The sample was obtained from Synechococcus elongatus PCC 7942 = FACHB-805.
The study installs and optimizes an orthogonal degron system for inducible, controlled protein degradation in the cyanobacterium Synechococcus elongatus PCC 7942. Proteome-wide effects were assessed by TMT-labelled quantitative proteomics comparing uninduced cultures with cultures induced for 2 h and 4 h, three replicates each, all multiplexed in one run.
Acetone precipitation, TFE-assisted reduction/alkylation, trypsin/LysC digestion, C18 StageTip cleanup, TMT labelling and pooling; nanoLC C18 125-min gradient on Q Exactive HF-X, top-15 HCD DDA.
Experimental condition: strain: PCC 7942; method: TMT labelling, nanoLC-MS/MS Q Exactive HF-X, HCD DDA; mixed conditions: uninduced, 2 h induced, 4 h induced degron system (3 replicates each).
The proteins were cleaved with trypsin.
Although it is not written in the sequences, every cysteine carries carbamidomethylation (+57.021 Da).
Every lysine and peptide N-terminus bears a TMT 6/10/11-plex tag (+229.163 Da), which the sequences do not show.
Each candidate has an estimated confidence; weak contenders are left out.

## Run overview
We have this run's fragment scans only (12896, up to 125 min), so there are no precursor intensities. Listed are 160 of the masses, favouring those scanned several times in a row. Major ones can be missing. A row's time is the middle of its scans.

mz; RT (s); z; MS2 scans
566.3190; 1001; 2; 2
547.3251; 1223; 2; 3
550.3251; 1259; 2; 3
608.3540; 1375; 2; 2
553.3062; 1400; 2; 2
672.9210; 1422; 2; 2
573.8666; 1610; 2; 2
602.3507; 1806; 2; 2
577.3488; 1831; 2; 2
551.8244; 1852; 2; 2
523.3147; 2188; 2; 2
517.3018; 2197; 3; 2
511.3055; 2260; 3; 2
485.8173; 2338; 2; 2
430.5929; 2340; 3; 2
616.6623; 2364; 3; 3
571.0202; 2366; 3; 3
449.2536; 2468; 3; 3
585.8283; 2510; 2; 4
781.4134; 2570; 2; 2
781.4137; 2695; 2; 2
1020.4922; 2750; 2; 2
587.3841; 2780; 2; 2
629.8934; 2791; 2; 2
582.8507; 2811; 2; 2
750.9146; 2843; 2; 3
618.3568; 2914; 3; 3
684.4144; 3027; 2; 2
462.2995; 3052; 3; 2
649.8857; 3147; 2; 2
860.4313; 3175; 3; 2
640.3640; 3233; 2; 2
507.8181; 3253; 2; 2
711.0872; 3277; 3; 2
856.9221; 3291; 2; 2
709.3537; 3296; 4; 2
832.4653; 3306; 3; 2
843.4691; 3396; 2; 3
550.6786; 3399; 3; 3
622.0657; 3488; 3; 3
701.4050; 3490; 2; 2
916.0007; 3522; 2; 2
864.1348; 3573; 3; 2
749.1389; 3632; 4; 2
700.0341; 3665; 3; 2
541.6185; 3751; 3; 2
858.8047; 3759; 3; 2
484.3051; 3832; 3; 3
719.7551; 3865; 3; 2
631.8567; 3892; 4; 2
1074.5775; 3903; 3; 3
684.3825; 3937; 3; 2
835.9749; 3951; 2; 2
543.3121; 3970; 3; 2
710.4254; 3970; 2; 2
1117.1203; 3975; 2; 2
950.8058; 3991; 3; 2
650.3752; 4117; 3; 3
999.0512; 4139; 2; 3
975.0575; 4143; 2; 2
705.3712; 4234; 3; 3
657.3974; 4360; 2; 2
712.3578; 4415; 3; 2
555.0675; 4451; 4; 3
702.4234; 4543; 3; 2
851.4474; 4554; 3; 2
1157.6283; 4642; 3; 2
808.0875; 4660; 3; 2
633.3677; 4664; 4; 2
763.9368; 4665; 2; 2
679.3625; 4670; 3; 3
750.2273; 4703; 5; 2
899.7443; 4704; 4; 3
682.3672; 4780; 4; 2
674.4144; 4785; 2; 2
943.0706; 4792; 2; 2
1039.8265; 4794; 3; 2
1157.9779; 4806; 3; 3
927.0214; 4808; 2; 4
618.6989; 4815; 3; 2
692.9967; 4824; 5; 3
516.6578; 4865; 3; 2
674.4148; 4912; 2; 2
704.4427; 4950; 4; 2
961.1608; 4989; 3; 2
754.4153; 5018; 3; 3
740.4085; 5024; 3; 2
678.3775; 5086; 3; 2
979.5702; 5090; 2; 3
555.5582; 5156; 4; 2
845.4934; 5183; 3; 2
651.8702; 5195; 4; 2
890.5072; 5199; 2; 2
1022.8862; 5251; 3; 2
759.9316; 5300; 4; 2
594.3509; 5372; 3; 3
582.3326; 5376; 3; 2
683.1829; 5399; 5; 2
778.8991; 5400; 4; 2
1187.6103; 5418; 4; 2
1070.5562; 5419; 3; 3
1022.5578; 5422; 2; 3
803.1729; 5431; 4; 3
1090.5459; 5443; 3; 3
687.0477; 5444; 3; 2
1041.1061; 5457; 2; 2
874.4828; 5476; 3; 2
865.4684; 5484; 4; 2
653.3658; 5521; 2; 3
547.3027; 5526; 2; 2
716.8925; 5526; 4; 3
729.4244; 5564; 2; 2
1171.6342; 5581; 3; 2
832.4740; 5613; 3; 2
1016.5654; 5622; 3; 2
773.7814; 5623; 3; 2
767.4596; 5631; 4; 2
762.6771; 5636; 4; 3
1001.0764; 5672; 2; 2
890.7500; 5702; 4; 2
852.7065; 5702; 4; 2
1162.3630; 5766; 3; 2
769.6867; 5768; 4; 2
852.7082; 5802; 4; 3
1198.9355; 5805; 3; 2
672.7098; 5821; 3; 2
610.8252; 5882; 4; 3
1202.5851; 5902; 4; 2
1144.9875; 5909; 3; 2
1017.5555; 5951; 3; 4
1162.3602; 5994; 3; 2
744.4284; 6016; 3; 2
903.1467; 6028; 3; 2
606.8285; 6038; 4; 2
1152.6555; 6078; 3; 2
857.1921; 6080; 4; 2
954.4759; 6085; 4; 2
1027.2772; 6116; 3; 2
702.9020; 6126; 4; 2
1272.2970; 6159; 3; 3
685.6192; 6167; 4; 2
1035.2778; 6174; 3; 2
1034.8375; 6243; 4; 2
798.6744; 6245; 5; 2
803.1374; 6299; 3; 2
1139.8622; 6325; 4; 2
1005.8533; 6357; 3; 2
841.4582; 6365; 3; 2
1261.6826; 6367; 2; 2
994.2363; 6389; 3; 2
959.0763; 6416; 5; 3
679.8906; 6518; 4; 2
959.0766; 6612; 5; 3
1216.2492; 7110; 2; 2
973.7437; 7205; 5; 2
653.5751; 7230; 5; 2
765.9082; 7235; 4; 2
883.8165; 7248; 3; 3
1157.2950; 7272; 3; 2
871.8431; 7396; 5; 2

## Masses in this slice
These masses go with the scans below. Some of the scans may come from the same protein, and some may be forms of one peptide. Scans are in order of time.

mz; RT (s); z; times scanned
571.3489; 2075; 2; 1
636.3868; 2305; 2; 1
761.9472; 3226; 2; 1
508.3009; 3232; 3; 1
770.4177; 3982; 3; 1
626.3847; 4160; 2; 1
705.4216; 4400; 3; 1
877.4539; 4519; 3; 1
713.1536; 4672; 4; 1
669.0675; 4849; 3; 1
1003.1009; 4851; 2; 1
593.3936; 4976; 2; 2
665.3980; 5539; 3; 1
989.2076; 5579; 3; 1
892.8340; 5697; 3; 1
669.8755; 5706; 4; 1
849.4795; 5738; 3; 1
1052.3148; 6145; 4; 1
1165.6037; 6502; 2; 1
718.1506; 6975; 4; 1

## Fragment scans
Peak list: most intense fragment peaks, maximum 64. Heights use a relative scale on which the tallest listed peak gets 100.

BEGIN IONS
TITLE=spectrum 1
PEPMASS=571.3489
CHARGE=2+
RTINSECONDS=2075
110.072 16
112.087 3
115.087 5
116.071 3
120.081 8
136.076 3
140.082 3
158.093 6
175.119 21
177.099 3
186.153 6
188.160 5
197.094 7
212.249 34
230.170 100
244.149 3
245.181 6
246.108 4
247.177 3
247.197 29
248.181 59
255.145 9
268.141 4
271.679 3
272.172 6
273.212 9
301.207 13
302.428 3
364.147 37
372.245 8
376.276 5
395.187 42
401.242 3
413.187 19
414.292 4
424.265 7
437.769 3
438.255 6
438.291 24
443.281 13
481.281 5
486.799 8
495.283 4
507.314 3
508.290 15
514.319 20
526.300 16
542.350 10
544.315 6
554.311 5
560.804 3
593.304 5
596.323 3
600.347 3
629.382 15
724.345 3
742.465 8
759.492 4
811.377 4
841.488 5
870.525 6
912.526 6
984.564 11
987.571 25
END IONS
Peak identities:
175.119 y1 +R
272.172 y2 +P
600.347 y5 +SLQ
841.488 y7 +LQ
301.207 b1 +A
414.292 b2 +L
542.350 b3 +Q
629.382 b4 +S
742.465 b5 +L
870.525 b6 +Q
158.093 y1-NH3
255.145 y2-NH3
273.212 a1
112.087 imm R-NH3
230.170 tag ion
Candidate sequences:
- ALQSLQPR, probability 0.99
Protein: DUF3352 domain-containing protein (Synpcc7942_0614, Q31QM3)

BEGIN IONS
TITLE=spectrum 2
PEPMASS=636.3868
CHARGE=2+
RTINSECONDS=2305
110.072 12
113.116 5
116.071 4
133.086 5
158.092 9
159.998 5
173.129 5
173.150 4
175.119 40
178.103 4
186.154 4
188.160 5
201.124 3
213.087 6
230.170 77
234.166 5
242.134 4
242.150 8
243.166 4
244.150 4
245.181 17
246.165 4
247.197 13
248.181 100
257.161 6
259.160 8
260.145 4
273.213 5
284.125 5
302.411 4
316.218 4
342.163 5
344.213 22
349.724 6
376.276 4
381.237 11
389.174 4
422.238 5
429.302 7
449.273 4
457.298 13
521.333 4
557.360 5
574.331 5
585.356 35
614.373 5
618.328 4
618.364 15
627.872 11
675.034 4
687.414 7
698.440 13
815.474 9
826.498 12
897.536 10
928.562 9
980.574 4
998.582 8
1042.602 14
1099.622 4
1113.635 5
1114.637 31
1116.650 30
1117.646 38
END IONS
Peak identities:
175.119 y1 +R
574.331 y5
687.414 y6 +I
815.474 y7 +Q
928.562 y8 +L
344.213 b1 +N
457.298 b2 +L
585.356 b3 +Q
698.440 b4 +I
826.498 b5 +Q
897.536 b6 +A
998.582 b7 +T
158.092 y1-NH3
257.161 y2-NH3
980.574 b7-H2O
316.218 a1
429.302 a2
557.360 a3
627.872 precursor-NH3(2+)
230.170 tag ion
Candidate sequences:
- NLQIQATVR, probability 0.99
Protein: DUF3352 domain-containing protein (Synpcc7942_0614, Q31QM3)

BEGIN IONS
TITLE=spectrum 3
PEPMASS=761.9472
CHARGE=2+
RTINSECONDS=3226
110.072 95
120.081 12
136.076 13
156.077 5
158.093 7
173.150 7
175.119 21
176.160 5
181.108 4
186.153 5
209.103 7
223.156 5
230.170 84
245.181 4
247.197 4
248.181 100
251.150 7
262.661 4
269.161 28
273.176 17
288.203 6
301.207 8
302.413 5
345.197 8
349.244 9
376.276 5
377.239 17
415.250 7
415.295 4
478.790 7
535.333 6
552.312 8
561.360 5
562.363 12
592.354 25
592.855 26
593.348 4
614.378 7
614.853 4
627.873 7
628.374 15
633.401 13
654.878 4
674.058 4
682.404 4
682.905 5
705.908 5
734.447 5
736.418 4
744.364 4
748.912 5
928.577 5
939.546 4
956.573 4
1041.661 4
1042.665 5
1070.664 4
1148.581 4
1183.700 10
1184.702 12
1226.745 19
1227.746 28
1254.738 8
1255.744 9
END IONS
Peak identities:
269.161 y2 +HL
345.197 b1 +D
614.378 b3 +RI
956.573 b6 +QTL
478.790 b6(2+)
535.333 b7(2+) +I
1183.700 b8 +N
592.354 b8(2+)
1254.738 b9 +A
627.873 b9(2+)
251.150 y2-H2O
939.546 b6-NH3
928.577 a6
1226.745 a9
110.072 imm H
230.170 tag ion
592.855 b8(2+) 13C
1184.702 b8 13C
1227.746 a9 13C
1255.744 b9 13C
Candidate sequences:
- DRIQTLINAHL, probability 0.99
Protein: Thioredoxin (Synpcc7942_1793, Q31M96)

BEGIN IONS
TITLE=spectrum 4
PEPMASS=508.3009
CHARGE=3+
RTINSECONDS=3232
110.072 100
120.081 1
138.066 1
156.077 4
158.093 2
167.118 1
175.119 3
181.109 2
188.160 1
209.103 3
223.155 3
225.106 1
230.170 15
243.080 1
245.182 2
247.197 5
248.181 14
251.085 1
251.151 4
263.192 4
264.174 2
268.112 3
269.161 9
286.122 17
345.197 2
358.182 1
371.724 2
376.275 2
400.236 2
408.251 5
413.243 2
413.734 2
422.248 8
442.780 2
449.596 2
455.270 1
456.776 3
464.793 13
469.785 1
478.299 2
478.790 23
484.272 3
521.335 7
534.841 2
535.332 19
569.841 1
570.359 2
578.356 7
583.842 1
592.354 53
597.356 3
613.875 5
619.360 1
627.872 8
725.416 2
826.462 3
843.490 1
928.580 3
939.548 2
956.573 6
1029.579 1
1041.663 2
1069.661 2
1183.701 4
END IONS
Same neutral mass as scan 3, in a different charge state and at about the same time. Recurring here: scan 3's b1, b6, b6(2+), b7(2+), b8, b8(2+), b9(2+) and y2.
Peak identities:
269.161 y2 +HL
345.197 b1 +D
251.151 b2(2+) +R
371.724 b4(2+) +IQ
843.490 b5 +T
422.248 b5(2+)
956.573 b6 +L
478.790 b6(2+)
1069.661 b7 +I
535.332 b7(2+)
1183.701 b8 +N
592.354 b8(2+)
627.872 b9(2+) +A
484.272 b2-NH3
597.356 b3-NH3
725.416 b4-NH3
826.462 b5-NH3
413.243 b5-H2O(2+)
413.734 b5-NH3(2+)
939.548 b6-NH3
469.785 b6-H2O(2+)
583.842 b8-NH3(2+)
619.360 b9-NH3(2+)
928.580 a6
1041.663 a7
181.109 internal-AH-CO
209.103 internal-AH
110.072 imm H
230.170 tag ion
Candidate sequences:
- DRIQTLINAHL, probability 0.99
Protein: Thioredoxin (Synpcc7942_1793, Q31M96)

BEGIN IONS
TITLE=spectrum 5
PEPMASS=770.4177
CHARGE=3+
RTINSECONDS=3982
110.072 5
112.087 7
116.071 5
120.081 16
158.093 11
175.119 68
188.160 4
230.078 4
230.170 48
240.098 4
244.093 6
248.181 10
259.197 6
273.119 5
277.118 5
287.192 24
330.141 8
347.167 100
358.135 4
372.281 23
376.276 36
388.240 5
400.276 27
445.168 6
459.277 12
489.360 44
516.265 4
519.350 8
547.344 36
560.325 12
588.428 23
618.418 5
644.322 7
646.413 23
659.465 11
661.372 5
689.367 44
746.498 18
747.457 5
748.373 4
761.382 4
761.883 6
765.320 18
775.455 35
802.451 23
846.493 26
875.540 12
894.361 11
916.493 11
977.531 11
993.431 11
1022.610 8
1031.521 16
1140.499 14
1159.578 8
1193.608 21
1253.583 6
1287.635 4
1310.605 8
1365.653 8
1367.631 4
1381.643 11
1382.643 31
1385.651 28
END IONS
Peak identities:
376.276 y1 +K
489.360 y2 +L
588.428 y3 +V
659.465 y4 +A
746.498 y5 +S
875.540 y6 +E
1022.610 y7 +F
388.240 b2 +SA
459.277 b3 +A
560.325 b4 +T
689.367 b5 +E
802.451 b6 +L
916.493 b7 +N
1031.521 b8 +D
1159.578 b9 +Q
1287.635 b10 +Q
661.372 a5
358.135 internal-NDQ
120.081 imm F
230.170 tag ion
Candidate sequences:
- SAATELNDQQFESAVLK, probability 0.99
Protein: Thioredoxin (Synpcc7942_1793, Q31M96)
Likely also present: GLFVEAMTDGDR (2+, m/z 770.39): y1 175.119, y3 347.167, b2 400.276, b3 547.344, b4 646.413, y7 765.320, b5 775.455, b6 846.493, y8 894.361, b7 977.531, y9 993.431, y10 1140.499, b9 1193.608, y11 1253.583, b11 1365.653

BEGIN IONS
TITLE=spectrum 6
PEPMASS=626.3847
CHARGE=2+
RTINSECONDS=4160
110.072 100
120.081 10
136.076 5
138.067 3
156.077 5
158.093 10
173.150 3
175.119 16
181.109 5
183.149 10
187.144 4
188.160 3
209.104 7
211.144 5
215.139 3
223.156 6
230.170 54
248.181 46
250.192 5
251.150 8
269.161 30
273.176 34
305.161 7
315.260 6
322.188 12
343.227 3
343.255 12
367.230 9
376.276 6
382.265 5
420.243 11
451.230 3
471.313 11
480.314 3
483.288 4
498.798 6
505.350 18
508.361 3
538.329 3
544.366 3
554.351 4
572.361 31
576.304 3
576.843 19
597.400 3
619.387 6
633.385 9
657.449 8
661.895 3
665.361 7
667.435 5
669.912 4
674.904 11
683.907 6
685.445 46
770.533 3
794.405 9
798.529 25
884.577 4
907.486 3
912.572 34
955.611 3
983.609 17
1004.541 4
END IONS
Compared with scan 3, this peptide measures about 271.12 Da lighter. Shared peaks include that scan's y2. Shifted by that mass: that scan's b3 to 343.255 (b1 here), b6 to 685.445 (b4 here), b8 to 912.572 (b6 here), b9 to 983.609 (b7 here).
Peak identities:
269.161 y2 +HL
343.255 b1 +I
471.313 b2 +Q
572.361 b3 +T
685.445 b4 +L
798.529 b5 +I
912.572 b6 +N
983.609 b7 +A
251.150 y2-H2O
322.188 y3-H2O
554.351 b3-H2O
667.435 b4-H2O
315.260 a1
544.366 a3
657.449 a4
770.533 a5
884.577 a6
955.611 a7
181.109 internal-AH-CO
187.144 internal-TL-CO
209.104 internal-AH
215.139 internal-TL
110.072 imm H
230.170 tag ion
Candidate sequences:
- IQTLINAHL, probability 0.99
Protein: Thioredoxin (Synpcc7942_1793, Q31M96)

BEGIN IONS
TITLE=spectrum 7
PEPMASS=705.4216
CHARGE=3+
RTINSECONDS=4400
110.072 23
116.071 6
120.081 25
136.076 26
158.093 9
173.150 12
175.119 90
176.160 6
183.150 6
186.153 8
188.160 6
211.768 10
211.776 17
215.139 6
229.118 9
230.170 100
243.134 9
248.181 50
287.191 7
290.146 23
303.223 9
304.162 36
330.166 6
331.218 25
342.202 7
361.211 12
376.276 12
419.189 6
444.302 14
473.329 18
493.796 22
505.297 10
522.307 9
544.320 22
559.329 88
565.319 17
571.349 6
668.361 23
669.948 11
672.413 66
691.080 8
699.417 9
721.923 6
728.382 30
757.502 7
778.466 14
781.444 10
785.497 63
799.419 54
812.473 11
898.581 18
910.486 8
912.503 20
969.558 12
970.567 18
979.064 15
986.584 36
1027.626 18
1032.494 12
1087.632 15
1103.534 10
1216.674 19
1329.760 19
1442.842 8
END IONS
Peak identities:
175.119 y1 +R
290.146 y2 +D
419.189 y3 +E
986.584 y6 +PIK
493.796 y6(2+)
1087.632 y7 +T
544.320 y7(2+)
1216.674 y8 +E
1329.760 y9 +L
1442.842 y10 +L
721.923 y10(2+)
778.466 y11(2+) +L
331.218 b1 +T
444.302 b2 +I
559.329 b3 +D
672.413 b4 +L
785.497 b5 +L
898.581 b6 +L
1027.626 b7 +E
970.567 b13(2+)
158.093 y1-NH3
969.558 y6-NH3
303.223 a1
757.502 a5
699.417 precursor-H2O(3+)
215.139 internal-LE-CO
229.118 internal-ID
243.134 internal-LE
342.202 internal-IDL
812.473 internal-PIKED
230.170 tag ion
Candidate sequences:
- TIDLLLETPIKEDR, probability 0.99
Protein: DUF3370 domain-containing protein (Synpcc7942_1604, Q31MT5)
Likely also present: YATYALVAGNTEVLDER (3+, m/z 705.37): y2 304.162, b3 565.319, b4 728.382, b5 799.419, b6 912.503, y9 1032.494, y10 1103.534

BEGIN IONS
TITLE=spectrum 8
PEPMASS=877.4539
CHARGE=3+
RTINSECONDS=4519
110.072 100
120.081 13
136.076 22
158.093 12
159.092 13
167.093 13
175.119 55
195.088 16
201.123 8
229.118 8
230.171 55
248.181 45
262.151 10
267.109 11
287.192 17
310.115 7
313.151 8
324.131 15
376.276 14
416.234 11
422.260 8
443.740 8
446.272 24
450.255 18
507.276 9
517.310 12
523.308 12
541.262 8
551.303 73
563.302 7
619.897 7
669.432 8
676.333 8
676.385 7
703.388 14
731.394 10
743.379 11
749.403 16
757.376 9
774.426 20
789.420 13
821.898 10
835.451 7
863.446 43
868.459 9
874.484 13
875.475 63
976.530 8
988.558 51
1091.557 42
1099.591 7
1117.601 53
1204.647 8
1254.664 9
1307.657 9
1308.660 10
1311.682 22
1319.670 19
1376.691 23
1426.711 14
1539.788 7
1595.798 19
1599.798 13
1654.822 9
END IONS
Peak identities:
175.119 y1 +R
517.310 y4 +TQL
703.388 y5 +W
774.426 y6 +A
875.475 y7 +T
988.558 y8 +I
1117.601 y9 +E
1254.664 y10 +H
1311.682 y11 +G
1426.711 y12 +D
1539.788 y13 +L
1654.822 y14 +D
287.192 b1 +G
450.255 b2 +Y
551.303 b3 +T
749.403 b5 +PT
863.446 b6 +N
976.530 b7 +I
1091.557 b8 +D
1204.647 b9 +L
1319.670 b10 +D
1376.691 b11 +G
757.376 b12(2+) +H
821.898 b13(2+) +E
158.093 y1-NH3
1099.591 y9-H2O
731.394 b5-H2O
422.260 a2
523.308 a3
835.451 a6
167.093 internal-GH-CO
195.088 internal-GH
201.123 internal-ID-CO
229.118 internal-ID
267.109 internal-HE
310.115 internal-DGH
313.151 internal-PTN
324.131 internal-GHE
541.262 internal-PTNID
110.072 imm H
136.076 imm Y
159.092 imm W
230.171 tag ion
Candidate sequences:
- GYTPTNIDLDGHEITAWTQLR, probability 0.99
Protein: DUF3352 domain-containing protein (Synpcc7942_0614, Q31QM3)

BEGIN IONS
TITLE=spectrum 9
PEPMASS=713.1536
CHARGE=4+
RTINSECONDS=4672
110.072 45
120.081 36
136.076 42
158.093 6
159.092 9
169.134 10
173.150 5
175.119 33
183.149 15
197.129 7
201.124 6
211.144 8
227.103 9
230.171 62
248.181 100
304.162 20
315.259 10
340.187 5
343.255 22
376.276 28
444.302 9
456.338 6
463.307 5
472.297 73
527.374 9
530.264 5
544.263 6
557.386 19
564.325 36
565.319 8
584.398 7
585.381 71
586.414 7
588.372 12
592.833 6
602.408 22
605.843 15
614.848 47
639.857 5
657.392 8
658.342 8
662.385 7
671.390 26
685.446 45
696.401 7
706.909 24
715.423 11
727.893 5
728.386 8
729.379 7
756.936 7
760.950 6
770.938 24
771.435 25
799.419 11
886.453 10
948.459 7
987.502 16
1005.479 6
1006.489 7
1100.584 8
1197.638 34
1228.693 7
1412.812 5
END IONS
Peak identities: no ion series assigned
Candidate sequences: not identified
Some peaks fit a peptide that may have been co-isolated: YATYAM(+15.99)LAGDTSILDER (3+, m/z 712.36): y1 175.119, y2 304.162, b3 565.319, b4 728.386, b5 799.419, y8 948.459, y9 1005.479

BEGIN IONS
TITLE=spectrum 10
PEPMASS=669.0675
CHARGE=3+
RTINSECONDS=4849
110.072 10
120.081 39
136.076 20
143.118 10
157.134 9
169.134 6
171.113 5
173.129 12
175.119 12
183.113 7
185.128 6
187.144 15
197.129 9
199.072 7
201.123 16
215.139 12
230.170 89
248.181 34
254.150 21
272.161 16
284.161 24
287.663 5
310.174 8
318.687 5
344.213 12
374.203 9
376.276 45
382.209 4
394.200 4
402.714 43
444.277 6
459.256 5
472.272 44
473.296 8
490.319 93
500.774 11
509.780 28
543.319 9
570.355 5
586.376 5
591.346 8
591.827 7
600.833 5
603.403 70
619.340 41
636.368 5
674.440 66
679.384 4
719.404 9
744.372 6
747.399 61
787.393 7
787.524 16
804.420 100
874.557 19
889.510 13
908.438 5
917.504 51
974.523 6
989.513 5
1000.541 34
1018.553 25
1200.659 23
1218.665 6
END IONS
Peak identities:
376.276 y1 +K
490.319 y2 +N
603.403 y3 +L
674.440 y4 +A
787.524 y5 +L
874.557 y6 +S
344.213 b1 +N
472.272 b2 +Q
619.340 b3 +F
747.399 b4 +Q
804.420 b5 +G
917.504 b6 +L
1018.553 b7 +T
1218.665 b9 +LS
473.296 y2-NH3
586.376 y3-NH3
787.393 b5-NH3
1000.541 b7-H2O
1200.659 b9-H2O
444.277 a2
591.346 a3
719.404 a4
889.510 a6
143.118 internal-GL-CO
157.134 internal-LA-CO
171.113 internal-GL
173.129 internal-LS-CO
183.113 internal-LS-H2O
185.128 internal-LA
187.144 internal-LT-CO
197.129 internal-LT-H2O
201.123 internal-LS
215.139 internal-LT
254.150 internal-GLT-H2O
272.161 internal-GLT
120.081 imm F
230.170 tag ion
Candidate sequences:
- NQFQGLTLSLALNK, probability 0.99
Protein: DUF3352 domain-containing protein (Synpcc7942_0614, Q31QM3)

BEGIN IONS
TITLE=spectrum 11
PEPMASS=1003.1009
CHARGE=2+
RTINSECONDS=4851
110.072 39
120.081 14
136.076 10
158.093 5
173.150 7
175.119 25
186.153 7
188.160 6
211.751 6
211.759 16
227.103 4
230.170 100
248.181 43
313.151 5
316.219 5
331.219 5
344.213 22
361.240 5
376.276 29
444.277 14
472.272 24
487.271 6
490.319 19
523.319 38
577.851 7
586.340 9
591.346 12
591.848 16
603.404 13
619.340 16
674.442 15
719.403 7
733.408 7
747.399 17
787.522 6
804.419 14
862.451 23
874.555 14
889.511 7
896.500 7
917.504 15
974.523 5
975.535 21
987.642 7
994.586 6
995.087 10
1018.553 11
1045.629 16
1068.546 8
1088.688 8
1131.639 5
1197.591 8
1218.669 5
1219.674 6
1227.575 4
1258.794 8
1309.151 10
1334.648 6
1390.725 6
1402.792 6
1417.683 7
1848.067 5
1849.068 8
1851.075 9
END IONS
The same neutral mass as scan 10, in a different charge state and at about the same time. Shared peaks include that scan's b7, b9, y1, y2, y3, y4, y5 and y6.
Peak identities:
376.276 y1 +K
490.319 y2 +N
603.404 y3 +L
674.442 y4 +A
787.522 y5 +L
874.555 y6 +S
987.642 y7 +L
1088.688 y8 +T
1258.794 y10 +GL
344.213 b1 +N
472.272 b2 +Q
619.340 b3 +F
747.399 b4 +Q
804.419 b5 +G
917.504 b6 +L
1018.553 b7 +T
1131.639 b8 +L
1218.669 b9 +S
1402.792 b11 +LA
316.219 a1
444.277 a2
591.346 a3
719.403 a4
889.511 a6
994.586 precursor-NH3(2+)
120.081 imm F
230.170 tag ion
995.087 precursor-NH3(2+) 13C
1219.674 b9 13C
Candidate sequences:
- NQFQGLTLSLALNK, probability 0.99
Protein: DUF3352 domain-containing protein (Synpcc7942_0614, Q31QM3)

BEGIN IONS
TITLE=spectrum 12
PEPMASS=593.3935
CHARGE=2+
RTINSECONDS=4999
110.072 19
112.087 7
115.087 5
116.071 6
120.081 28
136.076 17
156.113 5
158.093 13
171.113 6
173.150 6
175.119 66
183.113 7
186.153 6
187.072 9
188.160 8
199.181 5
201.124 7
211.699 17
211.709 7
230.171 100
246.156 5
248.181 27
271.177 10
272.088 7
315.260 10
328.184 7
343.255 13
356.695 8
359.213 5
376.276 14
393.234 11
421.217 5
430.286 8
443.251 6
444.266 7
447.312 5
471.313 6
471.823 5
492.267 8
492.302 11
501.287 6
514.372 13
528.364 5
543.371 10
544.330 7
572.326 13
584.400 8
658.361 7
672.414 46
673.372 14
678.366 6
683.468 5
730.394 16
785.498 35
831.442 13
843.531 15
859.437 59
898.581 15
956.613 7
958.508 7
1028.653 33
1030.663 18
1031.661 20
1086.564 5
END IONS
Peak identities:
175.119 y1 +R
514.372 y4 +LLL
843.531 y7 +SIE
343.255 b1 +L
430.286 b2 +S
543.371 b3 +I
672.414 b4 +E
785.498 b5 +L
898.581 b6 +L
158.093 y1-NH3
271.177 y2-NH3
315.260 a1
443.251 internal-SIEL
112.087 imm R-NH3
230.171 tag ion
Candidate sequences:
- LSIELLLR, probability 0.99
Protein: DUF3352 domain-containing protein (Synpcc7942_0614, Q31QM3)

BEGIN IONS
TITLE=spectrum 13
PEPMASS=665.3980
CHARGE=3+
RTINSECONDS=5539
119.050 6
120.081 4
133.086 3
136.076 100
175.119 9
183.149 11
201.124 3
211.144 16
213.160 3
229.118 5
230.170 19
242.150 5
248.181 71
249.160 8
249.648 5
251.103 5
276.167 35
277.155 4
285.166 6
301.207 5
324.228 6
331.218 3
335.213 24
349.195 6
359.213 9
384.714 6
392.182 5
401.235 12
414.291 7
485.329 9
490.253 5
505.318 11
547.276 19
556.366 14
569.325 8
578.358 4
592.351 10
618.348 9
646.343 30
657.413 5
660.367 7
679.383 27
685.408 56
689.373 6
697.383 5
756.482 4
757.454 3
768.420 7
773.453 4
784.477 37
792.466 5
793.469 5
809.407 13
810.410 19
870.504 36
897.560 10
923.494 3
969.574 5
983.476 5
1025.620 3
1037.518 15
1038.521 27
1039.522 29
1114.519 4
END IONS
Peak identities:
175.119 y1 +R
276.167 y2 +T
660.367 y6
773.453 y7 +L
870.504 y8 +P
969.574 y9 +V
301.207 b1 +A
414.291 b2 +I
485.329 b3 +A
556.366 b4 +A
685.408 b5 +E
784.477 b6 +V
897.560 b7 +L
1025.620 b8 +Q
657.413 a5
756.482 a6
324.228 internal-PLI
230.170 tag ion
Candidate sequences:
- AIAAEVLQVPLIVGDTR, probability 0.99
Protein: UDP-glucose 4-epimerase (Synpcc7942_0320, Q31RG7)

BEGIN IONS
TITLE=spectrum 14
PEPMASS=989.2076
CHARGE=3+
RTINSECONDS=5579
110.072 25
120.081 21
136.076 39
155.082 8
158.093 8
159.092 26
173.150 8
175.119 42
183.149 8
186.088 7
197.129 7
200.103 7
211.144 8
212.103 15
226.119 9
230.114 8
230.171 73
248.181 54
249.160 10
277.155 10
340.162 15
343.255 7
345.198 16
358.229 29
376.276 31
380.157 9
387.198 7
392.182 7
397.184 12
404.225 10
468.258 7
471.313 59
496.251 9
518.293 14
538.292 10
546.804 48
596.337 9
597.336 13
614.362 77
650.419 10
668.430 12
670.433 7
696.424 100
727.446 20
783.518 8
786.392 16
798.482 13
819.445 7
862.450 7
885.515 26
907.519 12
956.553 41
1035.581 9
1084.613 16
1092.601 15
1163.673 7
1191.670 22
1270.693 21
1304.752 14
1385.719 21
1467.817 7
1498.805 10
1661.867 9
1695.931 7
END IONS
Peak identities:
175.119 y1 +R
404.225 y3 +TQ
614.362 y5 +PL
727.446 y6 +L
798.482 y7 +A
885.515 y8 +S
956.553 y9 +A
1084.613 y10 +Q
1270.693 y11 +W
1385.719 y12 +D
1498.805 y13 +L
1661.867 y14 +Y
358.229 b1 +Q
471.313 b2 +L
696.424 b4 +PQ
907.519 b6 +PN
1035.581 b7 +Q
1092.601 b8 +G
1191.670 b9 +V
1304.752 b10 +L
1467.817 b11 +Y
1695.931 b13 +LD
158.093 y1-NH3
387.198 y3-NH3
597.336 y5-NH3
668.430 a4
1163.673 a9
183.149 internal-LP-CO
186.088 internal-QG
200.103 internal-QA
211.144 internal-LP
212.103 internal-PN
226.119 internal-PQ
230.114 internal-TQ
249.160 internal-LY-CO
277.155 internal-LY
340.162 internal-QPN
392.182 internal-YLD
397.184 internal-PNQG
496.251 internal-PNQGV
136.076 imm Y
159.092 imm W
230.171 tag ion
Candidate sequences:
- QLPQPNQGVLYLDWQASALPLTQR, probability 0.99
Protein: DUF3352 domain-containing protein (Synpcc7942_0614, Q31QM3)

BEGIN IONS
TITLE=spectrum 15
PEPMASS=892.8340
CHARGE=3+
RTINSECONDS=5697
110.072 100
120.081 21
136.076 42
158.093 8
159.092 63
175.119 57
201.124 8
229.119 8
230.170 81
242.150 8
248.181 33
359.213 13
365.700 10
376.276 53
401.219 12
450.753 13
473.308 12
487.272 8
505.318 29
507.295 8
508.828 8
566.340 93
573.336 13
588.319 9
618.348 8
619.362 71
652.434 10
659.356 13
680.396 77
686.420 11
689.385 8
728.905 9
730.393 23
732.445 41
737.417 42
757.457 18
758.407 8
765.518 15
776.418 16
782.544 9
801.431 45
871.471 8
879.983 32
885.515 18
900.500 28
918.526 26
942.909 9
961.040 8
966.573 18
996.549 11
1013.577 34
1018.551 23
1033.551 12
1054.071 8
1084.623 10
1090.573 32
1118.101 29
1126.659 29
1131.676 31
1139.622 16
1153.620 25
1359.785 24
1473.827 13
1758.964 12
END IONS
Peak identities:
376.276 y1 +K
505.318 y2 +E
619.362 y3 +N
732.445 y4 +L
918.526 y5 +W
1033.551 y6 +D
1090.573 y7 +G
659.356 y9(2+) +NL
782.544 b5
473.308 b6(2+) +Y
508.828 b7(2+) +A
1131.676 b8 +D
566.340 b8(2+)
1359.785 b10 +LD
680.396 b10(2+)
1473.827 b11 +N
737.417 b11(2+)
1758.964 b14 +LGD
879.983 b14(2+)
652.434 b4-NH3
765.518 b5-NH3
728.905 b11-NH3(2+)
871.471 b14-NH3(2+)
201.124 internal-DL-CO
229.119 internal-DL
136.076 imm Y
159.092 imm W
230.170 tag ion
Candidate sequences:
- RLGLLYADLDNLGDWLNEK, probability 0.99
Protein: DUF3352 domain-containing protein (Synpcc7942_0614, Q31QM3)
Likely also present: SGMLASWVSQATFNPPGISVAVAR (3+, m/z 892.48): y1 175.119, b4 618.348, b5 689.385, b6 776.418, y10 966.573

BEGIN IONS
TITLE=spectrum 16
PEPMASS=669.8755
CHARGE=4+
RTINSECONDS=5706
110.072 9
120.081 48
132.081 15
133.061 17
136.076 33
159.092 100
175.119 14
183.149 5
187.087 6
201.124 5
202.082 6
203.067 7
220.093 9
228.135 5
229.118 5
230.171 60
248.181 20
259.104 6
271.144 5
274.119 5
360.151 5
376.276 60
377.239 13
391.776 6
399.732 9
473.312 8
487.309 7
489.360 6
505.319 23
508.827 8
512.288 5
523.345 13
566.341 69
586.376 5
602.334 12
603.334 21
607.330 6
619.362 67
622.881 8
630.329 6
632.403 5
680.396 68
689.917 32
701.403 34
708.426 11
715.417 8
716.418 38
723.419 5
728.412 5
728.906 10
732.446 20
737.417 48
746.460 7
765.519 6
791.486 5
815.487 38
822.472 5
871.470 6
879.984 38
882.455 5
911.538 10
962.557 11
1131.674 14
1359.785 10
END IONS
Same neutral mass as scan 15, in a different charge state and at about the same time. Shared peaks include scan 15's b10, b10(2+), b11(2+), b14(2+), y1, y2, y3 and y4.
Peak identities:
376.276 y1 +K
505.319 y2 +E
619.362 y3 +N
732.446 y4 +L
602.334 y8(2+)
391.776 b5(2+)
473.312 b6(2+) +Y
508.827 b7(2+) +A
1131.674 b8 +D
566.341 b8(2+)
622.881 b9(2+) +L
1359.785 b10 +D
680.396 b10(2+)
737.417 b11(2+) +N
822.472 b13(2+) +LG
879.984 b14(2+) +D
487.309 y2-H2O
715.417 y4-NH3
765.519 b5-NH3
728.412 b11-H2O(2+)
728.906 b11-NH3(2+)
871.470 b14-NH3(2+)
201.124 internal-DL-CO
228.135 internal-NL
229.118 internal-DL
136.076 imm Y
159.092 imm W
230.171 tag ion
Candidate sequences:
- RLGLLYADLDNLGDWLNEK, probability 0.99
Protein: DUF3352 domain-containing protein (Synpcc7942_0614, Q31QM3)
Likely also present: FPELVFTGSN (2+, m/z 670.36): y1 133.061, y2 220.093, b3 603.334, b4 716.418, b5 815.487, b6 962.557

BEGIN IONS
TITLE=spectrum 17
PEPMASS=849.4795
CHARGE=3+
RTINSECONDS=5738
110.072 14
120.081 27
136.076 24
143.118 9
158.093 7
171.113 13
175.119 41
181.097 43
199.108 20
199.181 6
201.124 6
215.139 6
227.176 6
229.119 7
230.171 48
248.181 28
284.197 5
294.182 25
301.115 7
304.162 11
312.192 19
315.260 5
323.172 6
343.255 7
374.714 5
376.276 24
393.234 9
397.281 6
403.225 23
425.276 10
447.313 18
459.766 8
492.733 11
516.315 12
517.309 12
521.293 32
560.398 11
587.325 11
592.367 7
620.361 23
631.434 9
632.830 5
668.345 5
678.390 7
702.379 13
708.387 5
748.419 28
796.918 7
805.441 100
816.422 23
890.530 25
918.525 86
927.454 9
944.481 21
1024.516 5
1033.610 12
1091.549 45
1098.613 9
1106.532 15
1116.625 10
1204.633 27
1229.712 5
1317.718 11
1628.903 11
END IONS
Peak identities:
175.119 y1 +R
304.162 y2 +E
516.315 y4 +LV
702.379 y6 +GE
816.422 y7 +N
944.481 y8 +Q
1091.549 y9 +F
1204.633 y10 +L
1317.718 y11 +L
1628.903 y14 +PTL
393.234 b1 +Y
521.293 b2 +Q
620.361 b3 +V
748.419 b4 +Q
805.441 b5 +G
918.525 b6 +I
1116.625 b8 +PT
1229.712 b9 +L
158.093 y1-NH3
927.454 y8-NH3
1098.613 b8-H2O
592.367 a3
890.530 a6
143.118 internal-GI-CO
171.113 internal-GI
181.097 internal-PT-H2O
199.108 internal-PT
199.181 internal-LL-CO
201.124 internal-VE-CO
215.139 internal-TL
227.176 internal-LL
229.119 internal-VE
294.182 internal-IPT-H2O
301.115 internal-NGE
312.192 internal-IPT
425.276 internal-IPTL
120.081 imm F
136.076 imm Y
230.171 tag ion
Candidate sequences:
- YQVQGIPTLLLFQNGELVER, probability 0.99
Protein: Thioredoxin (Synpcc7942_1793, Q31M96)

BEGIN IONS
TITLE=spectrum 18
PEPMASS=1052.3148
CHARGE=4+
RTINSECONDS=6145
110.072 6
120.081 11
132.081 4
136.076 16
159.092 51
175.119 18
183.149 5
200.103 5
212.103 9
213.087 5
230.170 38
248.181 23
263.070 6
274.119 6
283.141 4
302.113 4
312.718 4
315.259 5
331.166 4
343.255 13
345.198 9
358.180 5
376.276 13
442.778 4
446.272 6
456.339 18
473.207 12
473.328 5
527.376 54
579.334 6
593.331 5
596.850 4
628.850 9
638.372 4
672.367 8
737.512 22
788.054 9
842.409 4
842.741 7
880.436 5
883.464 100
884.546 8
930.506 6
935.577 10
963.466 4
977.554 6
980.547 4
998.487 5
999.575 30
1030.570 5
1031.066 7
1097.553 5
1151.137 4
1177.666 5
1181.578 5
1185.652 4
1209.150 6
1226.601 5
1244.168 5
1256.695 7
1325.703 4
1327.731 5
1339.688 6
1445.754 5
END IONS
Peak identities:
175.119 y1 +R
446.272 y4 +TVA
672.367 y6 +PE
883.464 y8 +PN
998.487 y9 +D
1097.553 y10 +V
1226.601 y11 +E
1339.688 y12 +L
930.506 y14(2+) +YK
1030.570 y16(2+) +TV
1151.137 y18(2+) +QL
1244.168 y20(2+) +AD
1325.703 y21(2+) +Y
343.255 b1 +L
456.339 b2 +I
527.376 b3 +A
737.512 b5 +PL
884.546 b6 +M(+15.99)
999.575 b7 +D
1185.652 b8 +W
1256.695 b9 +A
1327.731 b10 +A
935.577 b7-CH4SO
315.259 a1
200.103 internal-AQ
212.103 internal-PN
213.087 internal-DP
263.070 internal-M(+15.99)D
274.119 internal-DW-CO
302.113 internal-DW
358.180 internal-PLM(+15.99)
473.207 internal-PLM(+15.99)D
136.076 imm Y
159.092 imm W
230.170 tag ion
1031.066 y16(2+) 13C
Candidate sequences:
- LIAPLM(+15.99)DWAAQTYADQLTVYKLEVDPNPETVAR, probability 0.99
Protein: Thioredoxin (Synpcc7942_1793, Q31M96)

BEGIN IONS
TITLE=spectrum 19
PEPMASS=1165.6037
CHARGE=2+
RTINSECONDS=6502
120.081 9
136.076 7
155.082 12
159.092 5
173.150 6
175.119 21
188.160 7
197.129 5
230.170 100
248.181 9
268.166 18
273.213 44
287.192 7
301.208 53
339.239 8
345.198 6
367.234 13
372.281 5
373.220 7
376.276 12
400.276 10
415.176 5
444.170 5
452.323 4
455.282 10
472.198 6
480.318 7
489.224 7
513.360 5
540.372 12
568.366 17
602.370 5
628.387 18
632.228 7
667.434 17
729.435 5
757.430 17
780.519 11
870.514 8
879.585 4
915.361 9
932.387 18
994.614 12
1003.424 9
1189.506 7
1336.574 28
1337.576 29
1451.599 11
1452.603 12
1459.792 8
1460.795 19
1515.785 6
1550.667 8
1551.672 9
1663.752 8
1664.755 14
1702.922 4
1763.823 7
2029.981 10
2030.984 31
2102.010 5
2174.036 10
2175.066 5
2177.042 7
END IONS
Peak identities:
175.119 y1 +R
489.224 y4 +GPC
932.387 y7 +PWC
1003.424 y8 +A
1189.506 y9 +W
1336.574 y10 +F
1451.599 y11 +D
1550.667 y12 +V
1663.752 y13 +L
2029.981 y17
301.208 b1 +A
455.282 b3 +PG
568.366 b4 +L
667.434 b5 +V
780.519 b6 +L
879.585 b7 +V
994.614 b8 +D
415.176 y3-NH3
472.198 y4-NH3
632.228 y5-NH3
915.361 y7-NH3
273.213 a1
540.372 a4
155.082 internal-PG
268.166 internal-PGL
367.234 internal-PGLV
444.170 internal-PWC
480.318 internal-PGLVL
120.081 imm F
159.092 imm W
230.170 tag ion
1337.576 y10 13C
1452.603 y11 13C
1551.672 y12 13C
1664.755 y13 13C
Candidate sequences:
- APGLVLVDFWAPWCGPCR, probability 0.90
Protein: Thioredoxin (Synpcc7942_1793, Q31M96)

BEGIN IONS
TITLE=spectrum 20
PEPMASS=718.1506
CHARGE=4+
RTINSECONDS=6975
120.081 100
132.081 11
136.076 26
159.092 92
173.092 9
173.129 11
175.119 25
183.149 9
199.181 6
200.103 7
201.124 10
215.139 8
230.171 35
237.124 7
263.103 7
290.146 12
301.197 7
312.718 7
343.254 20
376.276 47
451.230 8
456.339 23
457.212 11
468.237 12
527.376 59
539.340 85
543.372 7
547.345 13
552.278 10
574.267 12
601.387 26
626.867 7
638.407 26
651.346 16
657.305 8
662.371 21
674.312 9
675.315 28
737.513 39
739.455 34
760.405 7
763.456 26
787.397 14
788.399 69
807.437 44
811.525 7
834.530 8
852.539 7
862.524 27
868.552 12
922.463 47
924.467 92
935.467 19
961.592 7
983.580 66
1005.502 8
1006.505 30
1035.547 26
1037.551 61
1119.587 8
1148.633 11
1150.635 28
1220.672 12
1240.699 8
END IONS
Compared with scan 18, the neutral mass is about 1336.66 Da lighter. Recurring here: scan 18's b1, b2, b3 and b5.
Peak identities:
376.276 y1 +K
539.340 y2 +Y
638.407 y3 +V
739.455 y4 +T
852.539 y5 +L
343.254 b1 +L
456.339 b2 +I
527.376 b3 +A
737.513 b5 +PL
868.552 b6 +M
983.580 b7 +D
1240.699 b9 +WA
834.530 y5-H2O
457.212 internal-PLMD
136.076 imm Y
159.092 imm W
230.171 tag ion
Candidate sequences:
- LIAPLMDWAAQTYADQLTVYK, probability 0.99
Protein: Thioredoxin (Synpcc7942_1793, Q31M96)

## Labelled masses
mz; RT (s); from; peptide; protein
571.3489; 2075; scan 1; ALQSLQPR; DUF3352 domain-containing protein (Q31QM3)
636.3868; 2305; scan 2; NLQIQATVR; DUF3352 domain-containing protein (Q31QM3)
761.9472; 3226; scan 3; DRIQTLINAHL; Thioredoxin (Q31M96)
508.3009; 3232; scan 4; DRIQTLINAHL; Thioredoxin (Q31M96)
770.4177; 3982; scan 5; SAATELNDQQFESAVLK; Thioredoxin (Q31M96)
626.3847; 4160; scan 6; IQTLINAHL; Thioredoxin (Q31M96)
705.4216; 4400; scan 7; TIDLLLETPIKEDR; DUF3370 domain-containing protein (Q31MT5)
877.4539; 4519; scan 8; GYTPTNIDLDGHEITAWTQLR; DUF3352 domain-containing protein (Q31QM3)
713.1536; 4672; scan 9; unknown; -
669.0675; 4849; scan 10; NQFQGLTLSLALNK; DUF3352 domain-containing protein (Q31QM3)
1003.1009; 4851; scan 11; NQFQGLTLSLALNK; DUF3352 domain-containing protein (Q31QM3)
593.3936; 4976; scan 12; LSIELLLR; DUF3352 domain-containing protein (Q31QM3)
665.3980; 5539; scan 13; AIAAEVLQVPLIVGDTR; UDP-glucose 4-epimerase (Q31RG7)
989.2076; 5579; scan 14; QLPQPNQGVLYLDWQASALPLTQR; DUF3352 domain-containing protein (Q31QM3)
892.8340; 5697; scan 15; RLGLLYADLDNLGDWLNEK; DUF3352 domain-containing protein (Q31QM3)
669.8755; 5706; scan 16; RLGLLYADLDNLGDWLNEK; DUF3352 domain-containing protein (Q31QM3)
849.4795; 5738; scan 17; YQVQGIPTLLLFQNGELVER; Thioredoxin (Q31M96)
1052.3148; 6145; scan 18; LIAPLM(+15.99)DWAAQTYADQLTVYKLEVDPNPETVAR; Thioredoxin (Q31M96)
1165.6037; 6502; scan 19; APGLVLVDFWAPWCGPCR; Thioredoxin (Q31M96)
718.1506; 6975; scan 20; LIAPLMDWAAQTYADQLTVYK; Thioredoxin (Q31M96)

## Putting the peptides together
- Scans 1, 2, 8, 10, 11, 12, 14, 15 and 16: 7 peptides of DUF3352 domain-containing protein (Synpcc7942_0614, Q31QM3). These scans cover residues 233-259, 272-285, 414-434, 441-449, 490-513 and 551-558 of its 559 residues.
- Scans 3, 4, 5, 6, 17, 18, 19 and 20: 7 peptides of Thioredoxin (Synpcc7942_1793, Q31M96). These scans cover residues 2-89 and 97-107 of its 107 residues.